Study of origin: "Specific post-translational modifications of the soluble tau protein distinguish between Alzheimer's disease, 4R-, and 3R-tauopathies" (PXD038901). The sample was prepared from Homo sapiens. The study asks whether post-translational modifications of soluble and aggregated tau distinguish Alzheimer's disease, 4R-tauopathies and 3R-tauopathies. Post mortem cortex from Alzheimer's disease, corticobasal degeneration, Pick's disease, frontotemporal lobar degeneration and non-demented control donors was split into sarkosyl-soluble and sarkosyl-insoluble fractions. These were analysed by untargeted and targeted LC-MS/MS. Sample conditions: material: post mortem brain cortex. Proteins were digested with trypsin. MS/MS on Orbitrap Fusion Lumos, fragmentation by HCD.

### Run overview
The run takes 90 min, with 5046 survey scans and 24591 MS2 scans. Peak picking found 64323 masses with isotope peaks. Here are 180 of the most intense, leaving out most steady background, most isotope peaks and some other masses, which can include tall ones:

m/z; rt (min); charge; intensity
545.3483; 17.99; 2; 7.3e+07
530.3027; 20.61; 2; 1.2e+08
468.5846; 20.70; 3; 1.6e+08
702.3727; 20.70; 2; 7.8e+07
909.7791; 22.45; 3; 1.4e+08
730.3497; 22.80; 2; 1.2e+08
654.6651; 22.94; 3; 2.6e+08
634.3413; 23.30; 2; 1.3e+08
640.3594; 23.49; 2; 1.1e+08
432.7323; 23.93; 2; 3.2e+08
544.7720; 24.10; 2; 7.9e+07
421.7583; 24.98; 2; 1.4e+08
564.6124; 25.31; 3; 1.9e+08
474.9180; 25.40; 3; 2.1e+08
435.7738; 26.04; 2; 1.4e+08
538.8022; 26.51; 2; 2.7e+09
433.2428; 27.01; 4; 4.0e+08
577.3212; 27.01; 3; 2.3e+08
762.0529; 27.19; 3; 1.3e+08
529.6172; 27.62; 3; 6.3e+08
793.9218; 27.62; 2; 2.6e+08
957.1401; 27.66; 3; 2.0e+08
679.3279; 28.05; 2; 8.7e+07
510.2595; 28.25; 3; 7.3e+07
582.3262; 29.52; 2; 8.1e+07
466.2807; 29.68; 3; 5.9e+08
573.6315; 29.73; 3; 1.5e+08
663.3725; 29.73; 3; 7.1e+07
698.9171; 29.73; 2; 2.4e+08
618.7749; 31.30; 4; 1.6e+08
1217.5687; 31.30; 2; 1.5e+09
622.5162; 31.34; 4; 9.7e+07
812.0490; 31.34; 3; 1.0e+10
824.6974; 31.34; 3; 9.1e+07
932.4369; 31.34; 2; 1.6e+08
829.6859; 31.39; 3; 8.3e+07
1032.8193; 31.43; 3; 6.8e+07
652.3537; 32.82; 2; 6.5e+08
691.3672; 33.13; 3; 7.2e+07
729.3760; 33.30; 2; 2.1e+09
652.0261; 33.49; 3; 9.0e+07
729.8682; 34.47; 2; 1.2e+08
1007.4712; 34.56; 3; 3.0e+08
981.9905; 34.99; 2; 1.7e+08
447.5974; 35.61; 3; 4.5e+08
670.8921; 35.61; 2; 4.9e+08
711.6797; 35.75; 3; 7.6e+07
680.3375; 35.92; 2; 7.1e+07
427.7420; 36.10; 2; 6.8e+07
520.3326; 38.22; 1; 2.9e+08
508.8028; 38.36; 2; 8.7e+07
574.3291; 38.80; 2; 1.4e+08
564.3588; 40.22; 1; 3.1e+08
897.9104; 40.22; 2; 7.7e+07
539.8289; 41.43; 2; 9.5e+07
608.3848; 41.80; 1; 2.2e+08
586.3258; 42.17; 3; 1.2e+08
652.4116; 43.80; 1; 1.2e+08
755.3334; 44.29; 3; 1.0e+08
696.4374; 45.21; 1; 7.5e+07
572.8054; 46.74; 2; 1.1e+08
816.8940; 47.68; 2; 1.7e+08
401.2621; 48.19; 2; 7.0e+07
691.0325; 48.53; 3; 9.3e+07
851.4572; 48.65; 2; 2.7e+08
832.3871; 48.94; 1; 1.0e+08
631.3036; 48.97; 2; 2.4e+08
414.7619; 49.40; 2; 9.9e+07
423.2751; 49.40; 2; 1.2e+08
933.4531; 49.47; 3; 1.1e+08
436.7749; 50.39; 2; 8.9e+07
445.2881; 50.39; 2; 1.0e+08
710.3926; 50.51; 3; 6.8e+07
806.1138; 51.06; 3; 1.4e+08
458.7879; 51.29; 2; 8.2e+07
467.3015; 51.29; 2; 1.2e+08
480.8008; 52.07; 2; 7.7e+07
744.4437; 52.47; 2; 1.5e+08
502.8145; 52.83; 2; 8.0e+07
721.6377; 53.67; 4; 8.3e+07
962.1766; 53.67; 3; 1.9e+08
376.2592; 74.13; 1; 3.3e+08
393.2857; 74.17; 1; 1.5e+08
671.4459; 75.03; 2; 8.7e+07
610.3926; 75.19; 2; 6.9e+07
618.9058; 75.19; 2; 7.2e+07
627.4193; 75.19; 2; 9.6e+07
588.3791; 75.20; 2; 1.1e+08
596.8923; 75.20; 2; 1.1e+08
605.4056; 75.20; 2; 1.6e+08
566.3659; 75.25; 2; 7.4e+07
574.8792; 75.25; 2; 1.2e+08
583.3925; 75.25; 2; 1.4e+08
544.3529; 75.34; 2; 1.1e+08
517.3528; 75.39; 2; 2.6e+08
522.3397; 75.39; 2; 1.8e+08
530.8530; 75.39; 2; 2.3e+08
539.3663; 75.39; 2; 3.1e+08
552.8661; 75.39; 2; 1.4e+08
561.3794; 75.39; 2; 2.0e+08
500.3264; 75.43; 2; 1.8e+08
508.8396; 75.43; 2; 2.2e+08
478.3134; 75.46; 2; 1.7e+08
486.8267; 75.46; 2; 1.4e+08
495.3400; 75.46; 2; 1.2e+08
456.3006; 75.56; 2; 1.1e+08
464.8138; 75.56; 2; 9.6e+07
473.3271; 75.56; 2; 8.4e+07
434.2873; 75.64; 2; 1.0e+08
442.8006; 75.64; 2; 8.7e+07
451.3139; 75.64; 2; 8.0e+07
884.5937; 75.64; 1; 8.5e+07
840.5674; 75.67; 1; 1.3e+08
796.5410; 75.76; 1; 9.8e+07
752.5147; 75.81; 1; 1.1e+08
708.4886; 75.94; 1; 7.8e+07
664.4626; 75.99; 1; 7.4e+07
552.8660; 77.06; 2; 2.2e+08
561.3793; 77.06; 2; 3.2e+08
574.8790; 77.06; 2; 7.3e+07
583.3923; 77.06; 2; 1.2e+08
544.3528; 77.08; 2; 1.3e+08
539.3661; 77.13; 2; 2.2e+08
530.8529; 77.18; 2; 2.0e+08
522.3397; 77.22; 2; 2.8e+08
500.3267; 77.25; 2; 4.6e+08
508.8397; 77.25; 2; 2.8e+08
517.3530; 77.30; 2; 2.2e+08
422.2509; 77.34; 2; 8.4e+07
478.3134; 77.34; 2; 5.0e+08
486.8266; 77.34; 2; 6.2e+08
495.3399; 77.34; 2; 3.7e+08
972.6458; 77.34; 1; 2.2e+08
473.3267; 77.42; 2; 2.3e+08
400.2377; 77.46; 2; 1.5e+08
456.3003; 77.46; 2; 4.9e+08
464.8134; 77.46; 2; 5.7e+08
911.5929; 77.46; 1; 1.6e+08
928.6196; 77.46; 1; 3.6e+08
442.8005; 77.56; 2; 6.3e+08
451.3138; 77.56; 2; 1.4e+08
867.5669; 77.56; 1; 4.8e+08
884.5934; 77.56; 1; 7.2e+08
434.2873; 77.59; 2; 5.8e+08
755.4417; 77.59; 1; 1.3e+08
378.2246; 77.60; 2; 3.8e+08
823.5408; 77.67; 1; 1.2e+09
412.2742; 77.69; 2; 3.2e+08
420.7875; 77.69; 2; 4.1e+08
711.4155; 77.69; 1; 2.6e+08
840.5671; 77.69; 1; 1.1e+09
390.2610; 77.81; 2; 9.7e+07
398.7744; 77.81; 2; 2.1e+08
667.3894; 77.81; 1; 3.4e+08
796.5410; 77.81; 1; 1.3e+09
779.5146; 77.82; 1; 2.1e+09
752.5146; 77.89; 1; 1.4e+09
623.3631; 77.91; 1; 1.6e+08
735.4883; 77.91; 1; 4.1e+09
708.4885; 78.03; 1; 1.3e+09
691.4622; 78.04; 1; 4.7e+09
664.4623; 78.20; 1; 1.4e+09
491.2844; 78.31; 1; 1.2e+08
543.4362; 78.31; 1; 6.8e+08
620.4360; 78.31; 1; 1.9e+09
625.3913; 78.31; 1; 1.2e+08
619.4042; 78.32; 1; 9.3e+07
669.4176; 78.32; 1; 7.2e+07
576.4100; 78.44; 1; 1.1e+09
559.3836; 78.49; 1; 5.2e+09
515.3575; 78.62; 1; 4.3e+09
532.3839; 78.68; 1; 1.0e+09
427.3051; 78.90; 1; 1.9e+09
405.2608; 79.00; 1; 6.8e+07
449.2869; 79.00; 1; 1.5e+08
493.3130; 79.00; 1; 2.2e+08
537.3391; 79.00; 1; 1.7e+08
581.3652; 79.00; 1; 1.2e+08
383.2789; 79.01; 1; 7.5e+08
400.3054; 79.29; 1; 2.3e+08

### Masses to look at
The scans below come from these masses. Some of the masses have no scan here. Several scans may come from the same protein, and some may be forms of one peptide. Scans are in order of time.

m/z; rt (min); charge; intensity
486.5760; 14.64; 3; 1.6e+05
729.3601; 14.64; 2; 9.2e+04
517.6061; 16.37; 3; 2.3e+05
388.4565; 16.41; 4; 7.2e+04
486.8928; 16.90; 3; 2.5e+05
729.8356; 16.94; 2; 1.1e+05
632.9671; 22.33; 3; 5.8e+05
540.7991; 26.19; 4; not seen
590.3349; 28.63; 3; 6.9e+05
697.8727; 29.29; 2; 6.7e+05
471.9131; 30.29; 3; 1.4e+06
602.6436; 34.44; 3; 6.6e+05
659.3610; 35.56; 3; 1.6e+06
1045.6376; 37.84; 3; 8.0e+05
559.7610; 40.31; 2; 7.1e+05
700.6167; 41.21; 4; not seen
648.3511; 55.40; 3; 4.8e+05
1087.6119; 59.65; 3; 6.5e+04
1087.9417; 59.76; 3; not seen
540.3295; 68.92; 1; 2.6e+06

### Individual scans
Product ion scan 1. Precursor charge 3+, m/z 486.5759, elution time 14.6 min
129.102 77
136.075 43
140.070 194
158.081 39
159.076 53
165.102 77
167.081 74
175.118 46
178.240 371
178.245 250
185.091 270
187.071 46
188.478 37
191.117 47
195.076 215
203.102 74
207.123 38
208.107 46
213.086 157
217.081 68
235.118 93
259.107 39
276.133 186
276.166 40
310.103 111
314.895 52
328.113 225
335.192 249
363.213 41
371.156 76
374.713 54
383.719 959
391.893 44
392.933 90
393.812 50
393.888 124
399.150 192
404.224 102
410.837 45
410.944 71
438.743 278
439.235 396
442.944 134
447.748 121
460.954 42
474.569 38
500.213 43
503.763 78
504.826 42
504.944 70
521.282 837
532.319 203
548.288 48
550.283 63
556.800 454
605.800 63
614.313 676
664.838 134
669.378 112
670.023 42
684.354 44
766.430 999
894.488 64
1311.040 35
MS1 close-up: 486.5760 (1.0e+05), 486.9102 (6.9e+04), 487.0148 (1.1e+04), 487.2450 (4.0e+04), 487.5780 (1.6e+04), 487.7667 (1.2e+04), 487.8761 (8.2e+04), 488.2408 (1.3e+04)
Peak assignments: {"159.076": "int(DA-CO)", "175.118": "y1", "187.071": "int(DA)", "203.102": "a2", "207.123": "int(PH-CO)", "213.086": "b2-H2O", "217.081": "int(TD)", "235.118": "int(PH)", "276.133": "int(FQ)", "276.166": "y2", "328.113": "b3-H2O", "335.192": "y5++", "363.213": "int(PHK)", "374.713": "y6-H2O++", "383.719": "y6++", "399.150": "b4-H2O", "404.224": "y3", "438.743": "y7-H2O++", "439.235": "y7-NH3++", "447.748": "y7++", "521.282": "y8++", "532.319": "y4", "548.288": "y9-NH3++", "556.800": "y9++", "605.800": "y10-NH3++", "614.313": "y10++", "664.838": "y11++", "669.378": "y5", "766.430": "y6", "894.488": "y7"}
Proposed peptide: ETDAFQPHKQTR, probability 0.99
Source protein: Nidogen-1 (NID1, P14543)

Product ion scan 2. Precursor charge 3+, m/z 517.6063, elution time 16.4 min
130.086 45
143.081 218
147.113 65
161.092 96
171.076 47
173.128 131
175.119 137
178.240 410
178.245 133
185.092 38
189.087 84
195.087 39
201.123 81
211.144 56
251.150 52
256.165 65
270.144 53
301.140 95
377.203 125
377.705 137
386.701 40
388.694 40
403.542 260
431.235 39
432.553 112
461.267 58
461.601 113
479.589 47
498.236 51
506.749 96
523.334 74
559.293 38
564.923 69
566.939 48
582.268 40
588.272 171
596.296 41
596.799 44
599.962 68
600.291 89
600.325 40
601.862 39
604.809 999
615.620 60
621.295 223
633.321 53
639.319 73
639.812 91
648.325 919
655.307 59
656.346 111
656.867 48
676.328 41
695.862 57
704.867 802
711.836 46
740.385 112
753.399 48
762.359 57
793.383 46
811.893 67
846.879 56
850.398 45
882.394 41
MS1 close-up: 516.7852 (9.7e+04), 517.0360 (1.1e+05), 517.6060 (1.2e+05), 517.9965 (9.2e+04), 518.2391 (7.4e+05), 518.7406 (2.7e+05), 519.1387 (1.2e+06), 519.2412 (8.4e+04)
Peak assignments: {"143.081": "b2", "173.128": "int(LS-CO)", "175.119": "y1", "185.092": "int(SP)", "201.123": "int(LS)", "256.165": "b3", "432.553": "y11+++", "498.236": "y8-NH3++", "506.749": "y8++", "596.296": "y10-NH3++", "596.799": "y10-NH3++ isotope", "600.325": "y5-H2O", "604.809": "y10++", "639.319": "y11-H2O++", "639.812": "y11-NH3++", "648.325": "y11++", "695.862": "y12-H2O++", "704.867": "y12++", "740.385": "y13++"}
Proposed peptide: AALSPVQEHETGRR, probability 0.90
Source protein: Microtubule-associated serine/threonine-protein kinase 1 (MAST1, Q9Y2H9)

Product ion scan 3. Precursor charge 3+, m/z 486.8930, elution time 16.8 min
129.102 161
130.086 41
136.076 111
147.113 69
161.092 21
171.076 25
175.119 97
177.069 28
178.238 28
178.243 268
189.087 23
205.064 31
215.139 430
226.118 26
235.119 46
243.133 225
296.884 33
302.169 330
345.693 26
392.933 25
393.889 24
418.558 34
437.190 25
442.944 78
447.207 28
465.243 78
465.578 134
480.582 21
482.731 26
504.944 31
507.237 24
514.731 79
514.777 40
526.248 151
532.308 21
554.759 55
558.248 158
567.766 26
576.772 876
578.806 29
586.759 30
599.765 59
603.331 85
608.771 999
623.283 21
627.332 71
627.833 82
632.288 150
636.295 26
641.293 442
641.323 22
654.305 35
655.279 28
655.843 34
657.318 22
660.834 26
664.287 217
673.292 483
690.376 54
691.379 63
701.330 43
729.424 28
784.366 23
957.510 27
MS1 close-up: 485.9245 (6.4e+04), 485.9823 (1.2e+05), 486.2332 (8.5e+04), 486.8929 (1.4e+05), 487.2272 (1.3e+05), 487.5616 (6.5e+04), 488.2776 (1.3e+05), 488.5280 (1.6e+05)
Peak assignments: {"136.076": "imm. Y", "161.092": "int(TS-CO)", "171.076": "int(TS-H2O)", "175.119": "y1", "189.087": "int(TS)", "215.139": "a2", "243.133": "b2", "302.169": "y5++", "482.731": "y8-CH4SO++", "514.731": "y8++", "526.248": "y9-CH4SO++", "558.248": "y9++", "576.772": "y10-CH4SO++", "599.765": "y10-H2O++", "603.331": "y5", "608.771": "y10++", "641.293": "y11-CH4SO++", "664.287": "y11-H2O++", "673.292": "y11++", "701.330": "y6-NH3"}
Proposed peptide: IETSYM[Oxidation]DGTNRR, probability 0.99
Source protein: Nidogen-1 (NID1, P14543)

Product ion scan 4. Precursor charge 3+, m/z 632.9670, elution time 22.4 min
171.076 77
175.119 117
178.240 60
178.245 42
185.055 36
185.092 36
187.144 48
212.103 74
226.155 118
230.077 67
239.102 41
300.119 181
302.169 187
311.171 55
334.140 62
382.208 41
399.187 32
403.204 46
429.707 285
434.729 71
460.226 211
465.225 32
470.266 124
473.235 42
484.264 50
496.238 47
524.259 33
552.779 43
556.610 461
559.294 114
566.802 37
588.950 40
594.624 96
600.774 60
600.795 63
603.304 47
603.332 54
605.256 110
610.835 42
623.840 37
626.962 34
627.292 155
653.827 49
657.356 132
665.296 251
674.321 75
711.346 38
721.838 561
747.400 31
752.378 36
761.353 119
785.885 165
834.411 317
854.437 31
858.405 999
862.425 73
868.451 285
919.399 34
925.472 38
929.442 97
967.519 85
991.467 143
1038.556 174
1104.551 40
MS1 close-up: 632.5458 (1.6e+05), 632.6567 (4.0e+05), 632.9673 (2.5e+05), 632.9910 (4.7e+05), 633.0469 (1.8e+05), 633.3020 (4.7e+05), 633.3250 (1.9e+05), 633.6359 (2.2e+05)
Against scan 3, the neutral mass is about 438.22 Da heavier. Recurring here: that scan's y1, y5 and y5++.
Peak assignments: {"175.119": "y1", "230.077": "b2", "302.169": "y5++", "524.259": "y13+++", "556.610": "y14+++", "594.624": "y15+++", "600.774": "y10++", "603.332": "y5", "626.962": "precursor-H2O+++", "627.292": "precursor-NH3+++", "665.296": "y11++", "721.838": "y12++", "785.885": "y13++", "834.411": "y14++"}
Proposed peptide: DNPKIETSYMDGTNRR, probability 0.90
Source protein: Nidogen-1 (NID1, P14543)
Further peaks fit a co-eluting peptide: IKTDGAAPNVAPSDVGGGGGR (3+, m/z 632.66): y5 403.204, y6 460.226, y7 559.294, b7 657.356, y8 674.321, y9 761.353, y10 858.405, b9 868.451, y11 929.442, b10 967.519, b11 1038.556

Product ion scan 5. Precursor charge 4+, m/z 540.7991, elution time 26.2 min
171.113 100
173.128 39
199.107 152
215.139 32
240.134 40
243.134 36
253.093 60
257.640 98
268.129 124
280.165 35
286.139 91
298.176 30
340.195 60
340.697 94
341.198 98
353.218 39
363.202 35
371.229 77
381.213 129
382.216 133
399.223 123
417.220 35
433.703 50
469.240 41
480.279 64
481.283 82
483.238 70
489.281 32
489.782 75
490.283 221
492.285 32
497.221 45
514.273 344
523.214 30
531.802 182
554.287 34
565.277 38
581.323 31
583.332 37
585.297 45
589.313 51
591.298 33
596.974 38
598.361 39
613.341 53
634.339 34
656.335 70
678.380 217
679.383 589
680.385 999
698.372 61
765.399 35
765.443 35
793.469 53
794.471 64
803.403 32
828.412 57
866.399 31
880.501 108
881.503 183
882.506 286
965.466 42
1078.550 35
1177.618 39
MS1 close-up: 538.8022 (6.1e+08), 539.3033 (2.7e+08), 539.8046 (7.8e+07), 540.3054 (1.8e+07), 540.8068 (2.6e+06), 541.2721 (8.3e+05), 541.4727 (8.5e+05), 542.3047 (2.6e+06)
Peak assignments: {"257.640": "y5++", "353.218": "b3-H2O", "371.229": "b3", "417.220": "y4", "433.703": "b7++", "483.238": "b8++", "492.285": "y9++", "514.273": "y5", "589.313": "b10++", "598.361": "y11++", "613.341": "y6", "866.399": "b7", "965.466": "b8", "1078.550": "b9", "1177.618": "b10"}
Proposed peptide: LKEHDQDVLVLEKVPAGNR, probability 0.90
Source protein: Rap guanine nucleotide exchange factor 4 (RAPGEF4, Q8WZA2)

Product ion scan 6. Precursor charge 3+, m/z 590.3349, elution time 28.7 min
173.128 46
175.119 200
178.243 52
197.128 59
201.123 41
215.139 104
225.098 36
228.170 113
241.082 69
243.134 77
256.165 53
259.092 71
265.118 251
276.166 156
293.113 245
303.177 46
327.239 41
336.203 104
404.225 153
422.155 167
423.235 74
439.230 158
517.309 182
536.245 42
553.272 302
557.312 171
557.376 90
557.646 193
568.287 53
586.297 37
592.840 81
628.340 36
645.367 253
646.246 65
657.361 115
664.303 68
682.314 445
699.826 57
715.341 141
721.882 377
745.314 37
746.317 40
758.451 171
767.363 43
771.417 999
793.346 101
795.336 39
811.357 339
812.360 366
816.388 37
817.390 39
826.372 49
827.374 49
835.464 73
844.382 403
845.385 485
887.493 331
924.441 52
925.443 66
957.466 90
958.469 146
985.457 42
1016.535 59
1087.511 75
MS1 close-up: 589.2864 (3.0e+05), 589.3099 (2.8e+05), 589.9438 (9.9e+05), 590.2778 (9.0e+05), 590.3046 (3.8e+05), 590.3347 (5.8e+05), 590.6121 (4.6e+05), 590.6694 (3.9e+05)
Peak assignments: {"175.119": "y1", "228.170": "b2", "327.239": "b3", "557.312": "y15+++", "557.376": "y5", "557.646": "y15+++ isotope", "592.840": "y11++", "657.361": "y12++", "721.882": "y13++", "771.417": "y14++", "835.464": "y15++"}
Proposed peptide: VKVEEAGREVDAVVLR, probability 0.99
Source protein: Paraneoplastic antigen-like protein 8B (PNMA8B, Q9ULN7)
Further peaks fit a co-eluting peptide: VVHSYEELEENYTR (3+, m/z 589.94): y2 276.166, b3 336.203, b4 423.235, y3 439.230, y4 553.272, b5 586.297, y5 682.314, b6 715.341, y6 811.357, b7 844.382, y7 924.441, b8 957.466

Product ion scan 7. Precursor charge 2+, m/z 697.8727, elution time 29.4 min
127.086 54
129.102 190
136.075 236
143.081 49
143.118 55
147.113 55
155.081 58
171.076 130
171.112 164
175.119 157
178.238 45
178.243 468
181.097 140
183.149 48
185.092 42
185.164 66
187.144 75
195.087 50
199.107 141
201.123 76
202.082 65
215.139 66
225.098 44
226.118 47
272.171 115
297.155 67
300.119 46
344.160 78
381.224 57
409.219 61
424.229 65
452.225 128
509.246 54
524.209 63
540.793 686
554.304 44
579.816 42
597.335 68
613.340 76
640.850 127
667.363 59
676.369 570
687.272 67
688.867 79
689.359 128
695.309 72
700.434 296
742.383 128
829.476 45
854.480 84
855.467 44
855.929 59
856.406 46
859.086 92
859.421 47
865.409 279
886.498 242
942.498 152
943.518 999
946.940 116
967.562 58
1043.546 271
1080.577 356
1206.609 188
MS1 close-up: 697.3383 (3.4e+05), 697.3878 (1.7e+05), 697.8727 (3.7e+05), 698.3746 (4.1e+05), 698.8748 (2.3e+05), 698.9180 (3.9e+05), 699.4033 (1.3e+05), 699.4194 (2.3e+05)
Peak assignments: {"171.112": "int(PT-CO)", "175.119": "y1", "181.097": "int(PT-H2O)", "187.144": "int(TI-CO)", "195.087": "int(HG)", "199.107": "int(PT)", "201.123": "int(SL)", "202.082": "b2", "215.139": "int(TI)", "297.155": "b3-H2O", "424.229": "a4", "452.225": "b4", "509.246": "b5", "540.793": "y10++", "597.335": "y11++", "640.850": "y12++", "688.867": "precursor-H2O++", "689.359": "precursor-NH3++", "695.309": "b7", "700.434": "y6", "829.476": "y7", "886.498": "y8", "943.518": "y9", "1080.577": "y10"}
Proposed peptide: [Carbamyl]-ASLHGGEPTTIIR, probability 0.80; or something unlisted, probability 0.20
Source protein: Nidogen-1 (NID1, P14543), if the peptide is right

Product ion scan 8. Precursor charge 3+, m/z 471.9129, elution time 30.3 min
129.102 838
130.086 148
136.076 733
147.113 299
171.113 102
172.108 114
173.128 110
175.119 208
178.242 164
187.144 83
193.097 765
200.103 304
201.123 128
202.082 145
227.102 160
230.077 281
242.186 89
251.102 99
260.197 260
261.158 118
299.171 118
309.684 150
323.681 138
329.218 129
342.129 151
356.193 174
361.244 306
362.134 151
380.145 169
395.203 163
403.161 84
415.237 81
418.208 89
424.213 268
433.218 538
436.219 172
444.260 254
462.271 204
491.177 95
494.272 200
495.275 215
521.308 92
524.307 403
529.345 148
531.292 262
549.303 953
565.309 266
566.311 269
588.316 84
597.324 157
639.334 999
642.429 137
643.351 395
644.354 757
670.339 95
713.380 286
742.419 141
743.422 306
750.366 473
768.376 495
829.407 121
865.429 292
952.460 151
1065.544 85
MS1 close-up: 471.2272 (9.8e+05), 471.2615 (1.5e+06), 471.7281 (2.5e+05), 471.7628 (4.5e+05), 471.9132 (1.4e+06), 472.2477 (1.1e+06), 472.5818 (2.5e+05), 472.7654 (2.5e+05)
Peak assignments: {"129.102": "y1-H2O", "130.086": "y1-NH3", "136.076": "imm. Y", "147.113": "y1", "173.128": "int(LS-CO)", "193.097": "a2", "201.123": "int(LS)", "227.102": "int(PE)", "242.186": "y2-H2O", "260.197": "y2", "323.681": "b6++", "329.218": "int(KLS)", "342.129": "int(PED)", "361.244": "y3", "362.134": "int(DYT-H2O)", "380.145": "int(DYT)", "424.213": "y7-H2O++", "433.218": "y7++", "444.260": "b4-H2O", "462.271": "b4", "521.308": "a5", "524.307": "y4", "531.292": "b5-H2O", "549.303": "b5", "588.316": "y10-H2O++", "597.324": "y10++", "639.334": "y5", "670.339": "y11-NH3++", "750.366": "y6-H2O", "768.376": "y6", "865.429": "y7", "952.460": "y8", "1065.544": "y9"}
Proposed peptide: GYKLSPEDYTLK, probability 0.99
Source protein: Cathepsin D (CTSD, P07339)

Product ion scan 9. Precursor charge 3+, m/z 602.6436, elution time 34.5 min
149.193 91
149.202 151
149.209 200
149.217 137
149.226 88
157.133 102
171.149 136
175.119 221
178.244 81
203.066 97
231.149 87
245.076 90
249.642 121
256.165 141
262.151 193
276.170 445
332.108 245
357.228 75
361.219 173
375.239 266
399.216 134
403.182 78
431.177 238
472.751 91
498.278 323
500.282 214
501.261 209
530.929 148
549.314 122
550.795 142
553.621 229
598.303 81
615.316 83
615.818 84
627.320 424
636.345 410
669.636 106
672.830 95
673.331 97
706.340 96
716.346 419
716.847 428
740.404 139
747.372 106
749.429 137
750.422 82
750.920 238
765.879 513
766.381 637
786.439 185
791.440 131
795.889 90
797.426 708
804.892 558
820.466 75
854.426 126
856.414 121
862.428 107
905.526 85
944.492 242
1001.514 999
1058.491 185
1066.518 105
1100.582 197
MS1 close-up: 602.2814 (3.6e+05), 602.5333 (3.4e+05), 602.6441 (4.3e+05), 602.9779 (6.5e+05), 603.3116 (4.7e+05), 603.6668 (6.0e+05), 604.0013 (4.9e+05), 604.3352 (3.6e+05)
Peak assignments: {"175.119": "y1", "203.066": "int(SD)", "245.076": "int(DE)", "249.642": "y4++", "262.151": "y2", "276.170": "b2", "332.108": "int(SDE)", "357.228": "b3-H2O", "361.219": "y3", "375.239": "b3", "399.216": "y7++", "431.177": "int(VSDE)", "472.751": "y8++", "498.278": "y4", "501.261": "y9++", "550.795": "y10++", "553.621": "y15+++", "615.316": "y11++", "615.818": "y11++ isotope", "627.320": "y5", "672.830": "y12++", "673.331": "y12++ isotope", "706.340": "b6", "716.346": "y13++", "716.847": "y13++ isotope", "740.404": "y6", "765.879": "y14++", "766.381": "y14++ isotope", "797.426": "y7", "862.428": "b8", "944.492": "y8", "1001.514": "y9", "1066.518": "b10", "1100.582": "y10"}
Proposed peptide: FKVSDEVGFGLEHVSR, probability 0.99
Source protein: Phosphofurin acidic cluster sorting protein 1 (PACS1, Q6VY07)
Further peaks fit a co-eluting peptide: VVDEREQMAISGGFIR (3+, m/z 602.98): y5 549.314, y6 636.345, y7 749.429, y8 820.466, b7 856.414, b9 1058.491

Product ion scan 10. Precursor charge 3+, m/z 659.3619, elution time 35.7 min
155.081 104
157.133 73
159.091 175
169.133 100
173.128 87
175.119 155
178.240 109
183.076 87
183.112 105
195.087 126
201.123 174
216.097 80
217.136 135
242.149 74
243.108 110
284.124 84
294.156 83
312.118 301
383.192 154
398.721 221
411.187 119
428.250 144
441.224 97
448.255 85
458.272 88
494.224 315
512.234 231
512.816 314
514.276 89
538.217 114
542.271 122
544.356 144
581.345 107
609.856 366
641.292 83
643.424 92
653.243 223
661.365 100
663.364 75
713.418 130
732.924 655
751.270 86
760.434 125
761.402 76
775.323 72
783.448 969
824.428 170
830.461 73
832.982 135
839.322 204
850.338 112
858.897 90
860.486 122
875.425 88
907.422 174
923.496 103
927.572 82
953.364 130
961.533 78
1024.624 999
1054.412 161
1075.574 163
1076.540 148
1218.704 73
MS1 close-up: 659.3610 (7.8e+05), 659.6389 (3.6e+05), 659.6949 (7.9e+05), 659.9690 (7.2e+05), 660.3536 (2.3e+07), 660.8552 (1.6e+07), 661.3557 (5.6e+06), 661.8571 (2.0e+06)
Peak assignments: {"155.081": "a2", "173.128": "int(VT-CO)", "175.119": "y1", "183.076": "b2", "183.112": "int(VT-H2O)", "195.087": "int(GH)", "201.123": "int(VT)", "284.124": "a3", "294.156": "int(VGH)", "312.118": "b3", "383.192": "a4", "411.187": "b4", "441.224": "int(FVGH)", "494.224": "b5-H2O", "512.234": "b5", "512.816": "y9++", "544.356": "y4", "581.345": "y10++", "609.856": "y11++", "641.292": "b6-H2O", "643.424": "y5", "732.924": "y13++", "783.448": "y14++", "832.982": "y15++", "927.572": "y8", "1024.624": "y9", "1218.704": "y11"}
Proposed peptide: [Gln->pyro-Glu]-QAEVTFVGHPGNLVIKQR, probability 0.99
Source protein: Nidogen-1 (NID1, P14543)
Further peaks fit a co-eluting peptide: IMNTFSVVPSPK (2+, m/z 660.35): y4 428.250, y7 713.418, y8 860.486, y9 961.533, y10 1075.574, b10 1076.540

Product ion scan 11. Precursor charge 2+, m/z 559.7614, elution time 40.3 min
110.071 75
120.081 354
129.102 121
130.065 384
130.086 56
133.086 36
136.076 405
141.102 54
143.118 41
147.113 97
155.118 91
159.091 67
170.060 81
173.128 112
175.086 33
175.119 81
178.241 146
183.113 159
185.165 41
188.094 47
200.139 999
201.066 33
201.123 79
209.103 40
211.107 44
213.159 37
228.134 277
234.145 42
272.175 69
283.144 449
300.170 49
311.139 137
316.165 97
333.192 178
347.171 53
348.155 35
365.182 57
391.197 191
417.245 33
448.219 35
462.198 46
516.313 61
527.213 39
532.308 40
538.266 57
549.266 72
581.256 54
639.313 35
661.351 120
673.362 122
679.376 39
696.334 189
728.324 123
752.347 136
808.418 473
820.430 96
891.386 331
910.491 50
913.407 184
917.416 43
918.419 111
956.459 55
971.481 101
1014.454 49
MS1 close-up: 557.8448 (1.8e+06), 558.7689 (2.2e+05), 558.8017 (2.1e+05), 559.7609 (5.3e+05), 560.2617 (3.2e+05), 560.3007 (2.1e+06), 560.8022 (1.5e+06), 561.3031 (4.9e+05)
Peak assignments: {"120.081": "imm. F", "129.102": "y1-H2O", "130.086": "y1-NH3", "136.076": "imm. Y", "147.113": "y1", "159.091": "imm. W", "200.139": "a2", "211.107": "b2-NH3", "228.134": "b2", "283.144": "int(YF-CO)", "311.139": "int(YF)", "347.171": "y2-H2O", "348.155": "y2-NH3", "365.182": "y2", "391.197": "b3", "462.198": "y3-H2O", "527.213": "int(YFTD)", "538.266": "b4", "581.256": "y4", "639.313": "b5", "728.324": "y5", "891.386": "y6"}
Proposed peptide: NLYFTDW[Dioxidation]K, probability 0.90
Source protein: Nidogen-1 (NID1, P14543)

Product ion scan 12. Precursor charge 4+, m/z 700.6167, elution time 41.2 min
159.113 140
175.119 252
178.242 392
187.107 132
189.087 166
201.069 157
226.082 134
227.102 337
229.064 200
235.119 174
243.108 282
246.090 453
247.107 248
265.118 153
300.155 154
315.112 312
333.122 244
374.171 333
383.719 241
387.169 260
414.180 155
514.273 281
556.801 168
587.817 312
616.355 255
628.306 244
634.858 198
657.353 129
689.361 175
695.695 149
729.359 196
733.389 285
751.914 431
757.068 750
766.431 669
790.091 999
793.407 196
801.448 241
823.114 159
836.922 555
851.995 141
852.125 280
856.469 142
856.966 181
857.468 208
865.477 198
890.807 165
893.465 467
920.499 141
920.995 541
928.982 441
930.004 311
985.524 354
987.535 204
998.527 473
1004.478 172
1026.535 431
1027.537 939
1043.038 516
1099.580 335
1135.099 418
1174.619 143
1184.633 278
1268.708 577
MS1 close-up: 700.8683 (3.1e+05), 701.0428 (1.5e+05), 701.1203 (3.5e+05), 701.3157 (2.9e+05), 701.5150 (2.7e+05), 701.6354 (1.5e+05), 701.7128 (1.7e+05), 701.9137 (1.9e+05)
Against scan 1, this peptide measures about 1341.73 Da heavier. Recurring here: that scan's y1, y6, y6++ and y9++.
Peak assignments: {"159.113": "int(SV-CO)", "175.119": "y1", "187.107": "int(SV)", "229.064": "b2-NH3", "235.119": "int(PH)", "246.090": "b2", "300.155": "int(ALD)", "315.112": "b3-H2O", "333.122": "b3", "383.719": "y6++", "414.180": "b4-H2O", "556.801": "y9++", "657.353": "y17+++", "695.695": "y18+++", "729.359": "y12++", "733.389": "y19+++", "757.068": "y20+++", "766.431": "y6", "790.091": "y21+++", "793.407": "y13++", "823.114": "y22+++", "836.922": "y14++", "852.125": "y23+++", "893.465": "y15++", "928.982": "y16++", "985.524": "y17++", "1043.038": "y18++", "1099.580": "y19++", "1135.099": "y20++", "1184.633": "y21++"}
Proposed peptide: MNSVVALDLAISKETDAFQPHKQTR, probability 0.99
Source protein: Nidogen-1 (NID1, P14543)

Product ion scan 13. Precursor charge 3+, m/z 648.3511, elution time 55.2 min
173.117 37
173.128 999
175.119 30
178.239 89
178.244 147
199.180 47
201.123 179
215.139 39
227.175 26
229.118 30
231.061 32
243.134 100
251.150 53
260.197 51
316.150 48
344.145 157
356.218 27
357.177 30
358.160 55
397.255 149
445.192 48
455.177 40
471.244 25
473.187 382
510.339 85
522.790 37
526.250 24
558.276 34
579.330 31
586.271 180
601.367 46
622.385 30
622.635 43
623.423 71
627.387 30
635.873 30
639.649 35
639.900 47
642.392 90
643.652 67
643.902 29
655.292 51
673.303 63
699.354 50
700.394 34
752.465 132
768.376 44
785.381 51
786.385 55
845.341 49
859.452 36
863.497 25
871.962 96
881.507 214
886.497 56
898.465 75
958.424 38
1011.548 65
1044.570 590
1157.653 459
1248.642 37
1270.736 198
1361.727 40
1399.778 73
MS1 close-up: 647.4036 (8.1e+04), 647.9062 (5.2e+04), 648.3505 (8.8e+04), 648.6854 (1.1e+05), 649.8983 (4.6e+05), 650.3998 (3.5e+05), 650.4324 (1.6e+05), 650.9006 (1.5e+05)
Peak assignments: {"173.128": "a2", "199.180": "int(II-CO)", "201.123": "b2", "215.139": "int(LE-CO)", "227.175": "int(II)", "229.118": "int(DL)", "231.061": "int(DD)", "243.134": "int(LE)", "251.150": "int(LH)", "260.197": "y2", "316.150": "b3", "344.145": "int(DDL)", "356.218": "int(LEI)", "358.160": "int(DLE)", "397.255": "y3", "471.244": "int(DLEI)", "473.187": "int(DDLE)", "510.339": "y4", "522.790": "y8++", "526.250": "b5-H2O", "579.330": "y9++", "623.423": "y5", "635.873": "y10++", "655.292": "b6-H2O", "673.303": "b6", "700.394": "y11++", "752.465": "y6", "768.376": "b7-H2O", "786.385": "b7", "863.497": "y7-H2O", "871.962": "y14++", "881.507": "y7", "1044.570": "y8", "1157.653": "y9", "1270.736": "y10", "1399.778": "y11"}
Proposed peptide: TVDDLEIIYEELLHIK, probability 0.99
Source protein: Rap guanine nucleotide exchange factor 4 (RAPGEF4, Q8WZA2)

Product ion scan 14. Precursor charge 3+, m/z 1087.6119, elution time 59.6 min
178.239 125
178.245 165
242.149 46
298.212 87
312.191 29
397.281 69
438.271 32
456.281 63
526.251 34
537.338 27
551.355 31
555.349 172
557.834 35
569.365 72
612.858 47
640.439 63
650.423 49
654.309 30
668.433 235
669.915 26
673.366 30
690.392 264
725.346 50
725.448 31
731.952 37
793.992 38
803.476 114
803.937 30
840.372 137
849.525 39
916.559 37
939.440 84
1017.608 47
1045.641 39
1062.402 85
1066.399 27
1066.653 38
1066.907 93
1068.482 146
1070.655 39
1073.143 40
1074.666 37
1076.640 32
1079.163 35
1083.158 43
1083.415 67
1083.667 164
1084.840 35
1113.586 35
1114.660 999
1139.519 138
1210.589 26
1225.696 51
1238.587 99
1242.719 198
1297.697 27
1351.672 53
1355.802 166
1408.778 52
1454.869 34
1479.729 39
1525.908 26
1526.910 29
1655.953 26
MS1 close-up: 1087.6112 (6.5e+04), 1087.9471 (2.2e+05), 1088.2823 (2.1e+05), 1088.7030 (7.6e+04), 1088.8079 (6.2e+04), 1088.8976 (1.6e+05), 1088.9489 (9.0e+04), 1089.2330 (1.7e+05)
Peak assignments: {"242.149": "int(LQ)", "298.212": "b3", "312.191": "int(PTL)", "397.281": "b4", "438.271": "int(VLQP)", "526.251": "int(PEGLE)", "537.338": "b6-H2O", "555.349": "b6", "557.834": "y10++", "612.858": "y11-H2O++", "640.439": "a7", "650.423": "b7-H2O", "654.309": "int(PEGLEQ)", "668.433": "b7", "673.366": "y6-NH3", "690.392": "y6", "803.476": "y7", "916.559": "y8", "1017.608": "y9", "1114.660": "y10", "1225.696": "y11-NH3", "1242.719": "y11", "1355.802": "y12", "1454.869": "y13", "1525.908": "y14", "1526.910": "y14 isotope"}
Proposed peptide: ALLVTGIPEGLEQADVEAVLQPTLLPLGTFR, probability 0.90
Source protein: Paraneoplastic antigen-like protein 8B (PNMA8B, Q9ULN7)

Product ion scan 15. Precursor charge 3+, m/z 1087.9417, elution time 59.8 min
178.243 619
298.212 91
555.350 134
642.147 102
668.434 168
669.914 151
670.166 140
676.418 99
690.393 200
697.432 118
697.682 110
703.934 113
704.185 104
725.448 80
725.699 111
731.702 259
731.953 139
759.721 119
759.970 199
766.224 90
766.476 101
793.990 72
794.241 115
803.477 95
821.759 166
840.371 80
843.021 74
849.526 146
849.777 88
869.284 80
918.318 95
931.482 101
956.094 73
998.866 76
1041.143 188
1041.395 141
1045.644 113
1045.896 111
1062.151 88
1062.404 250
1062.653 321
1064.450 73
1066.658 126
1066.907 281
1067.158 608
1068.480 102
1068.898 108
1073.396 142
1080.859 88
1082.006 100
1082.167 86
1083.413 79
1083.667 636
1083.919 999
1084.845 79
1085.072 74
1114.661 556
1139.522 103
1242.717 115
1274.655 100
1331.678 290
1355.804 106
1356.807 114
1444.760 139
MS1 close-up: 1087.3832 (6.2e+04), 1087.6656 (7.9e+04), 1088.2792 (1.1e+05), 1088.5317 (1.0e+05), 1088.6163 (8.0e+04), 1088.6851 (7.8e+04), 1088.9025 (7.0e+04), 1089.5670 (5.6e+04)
Peak assignments: {"298.212": "b3", "555.350": "b6", "668.434": "b7", "690.393": "y6", "803.477": "y7", "1114.661": "y10", "1242.717": "y11", "1355.804": "y12", "1356.807": "y12 isotope"}
Proposed peptide: ALLVTGIPEGLEQADVEAVLQPTLLPLGTFR isolated at M+1, probability 0.90
Source protein: Paraneoplastic antigen-like protein 8B (PNMA8B, Q9ULN7)

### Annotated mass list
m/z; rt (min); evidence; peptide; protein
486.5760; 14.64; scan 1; ETDAFQPHKQTR; NID1
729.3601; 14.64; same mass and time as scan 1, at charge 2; ETDAFQPHKQTR; NID1
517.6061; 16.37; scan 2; AALSPVQEHETGRR; MAST1
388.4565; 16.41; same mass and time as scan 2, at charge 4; AALSPVQEHETGRR; MAST1
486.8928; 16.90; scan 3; IETSYM[Oxidation]DGTNRR; NID1
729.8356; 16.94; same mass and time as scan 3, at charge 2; IETSYM[Oxidation]DGTNRR; NID1
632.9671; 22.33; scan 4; DNPKIETSYMDGTNRR; NID1
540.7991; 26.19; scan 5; LKEHDQDVLVLEKVPAGNR; RAPGEF4
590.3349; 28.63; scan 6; VKVEEAGREVDAVVLR; PNMA8B
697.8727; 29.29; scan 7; [Carbamyl]-ASLHGGEPTTIIR (uncertain); NID1, if the peptide is right
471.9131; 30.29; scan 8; GYKLSPEDYTLK; CTSD
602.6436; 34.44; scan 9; FKVSDEVGFGLEHVSR; PACS1
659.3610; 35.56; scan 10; [Gln->pyro-Glu]-QAEVTFVGHPGNLVIKQR; NID1
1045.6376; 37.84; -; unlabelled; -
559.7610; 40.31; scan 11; NLYFTDW[Dioxidation]K; NID1
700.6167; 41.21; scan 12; MNSVVALDLAISKETDAFQPHKQTR; NID1
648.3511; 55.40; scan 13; TVDDLEIIYEELLHIK; RAPGEF4
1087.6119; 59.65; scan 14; ALLVTGIPEGLEQADVEAVLQPTLLPLGTFR; PNMA8B
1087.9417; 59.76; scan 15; ALLVTGIPEGLEQADVEAVLQPTLLPLGTFR isolated at M+1; PNMA8B
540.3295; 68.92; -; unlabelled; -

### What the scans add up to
- Scans 1, 3, 4, 10, 11 and 12: 6 peptides of Nidogen-1 (NID1, P14543). These scans cover residues 519-536, 1086-1101 and 1162-1194 of its 1247 residues. Scan 7 may belong here too.
- Scans 5 and 13: 2 peptides of Rap guanine nucleotide exchange factor 4 (RAPGEF4, Q8WZA2). These scans cover residues 340-355 and 467-485 of its 1011 residues.
- Scans 6, 14 and 15: 2 peptides of Paraneoplastic antigen-like protein 8B (PNMA8B, Q9ULN7). These scans cover residues 20-50 and 388-403 of its 635 residues.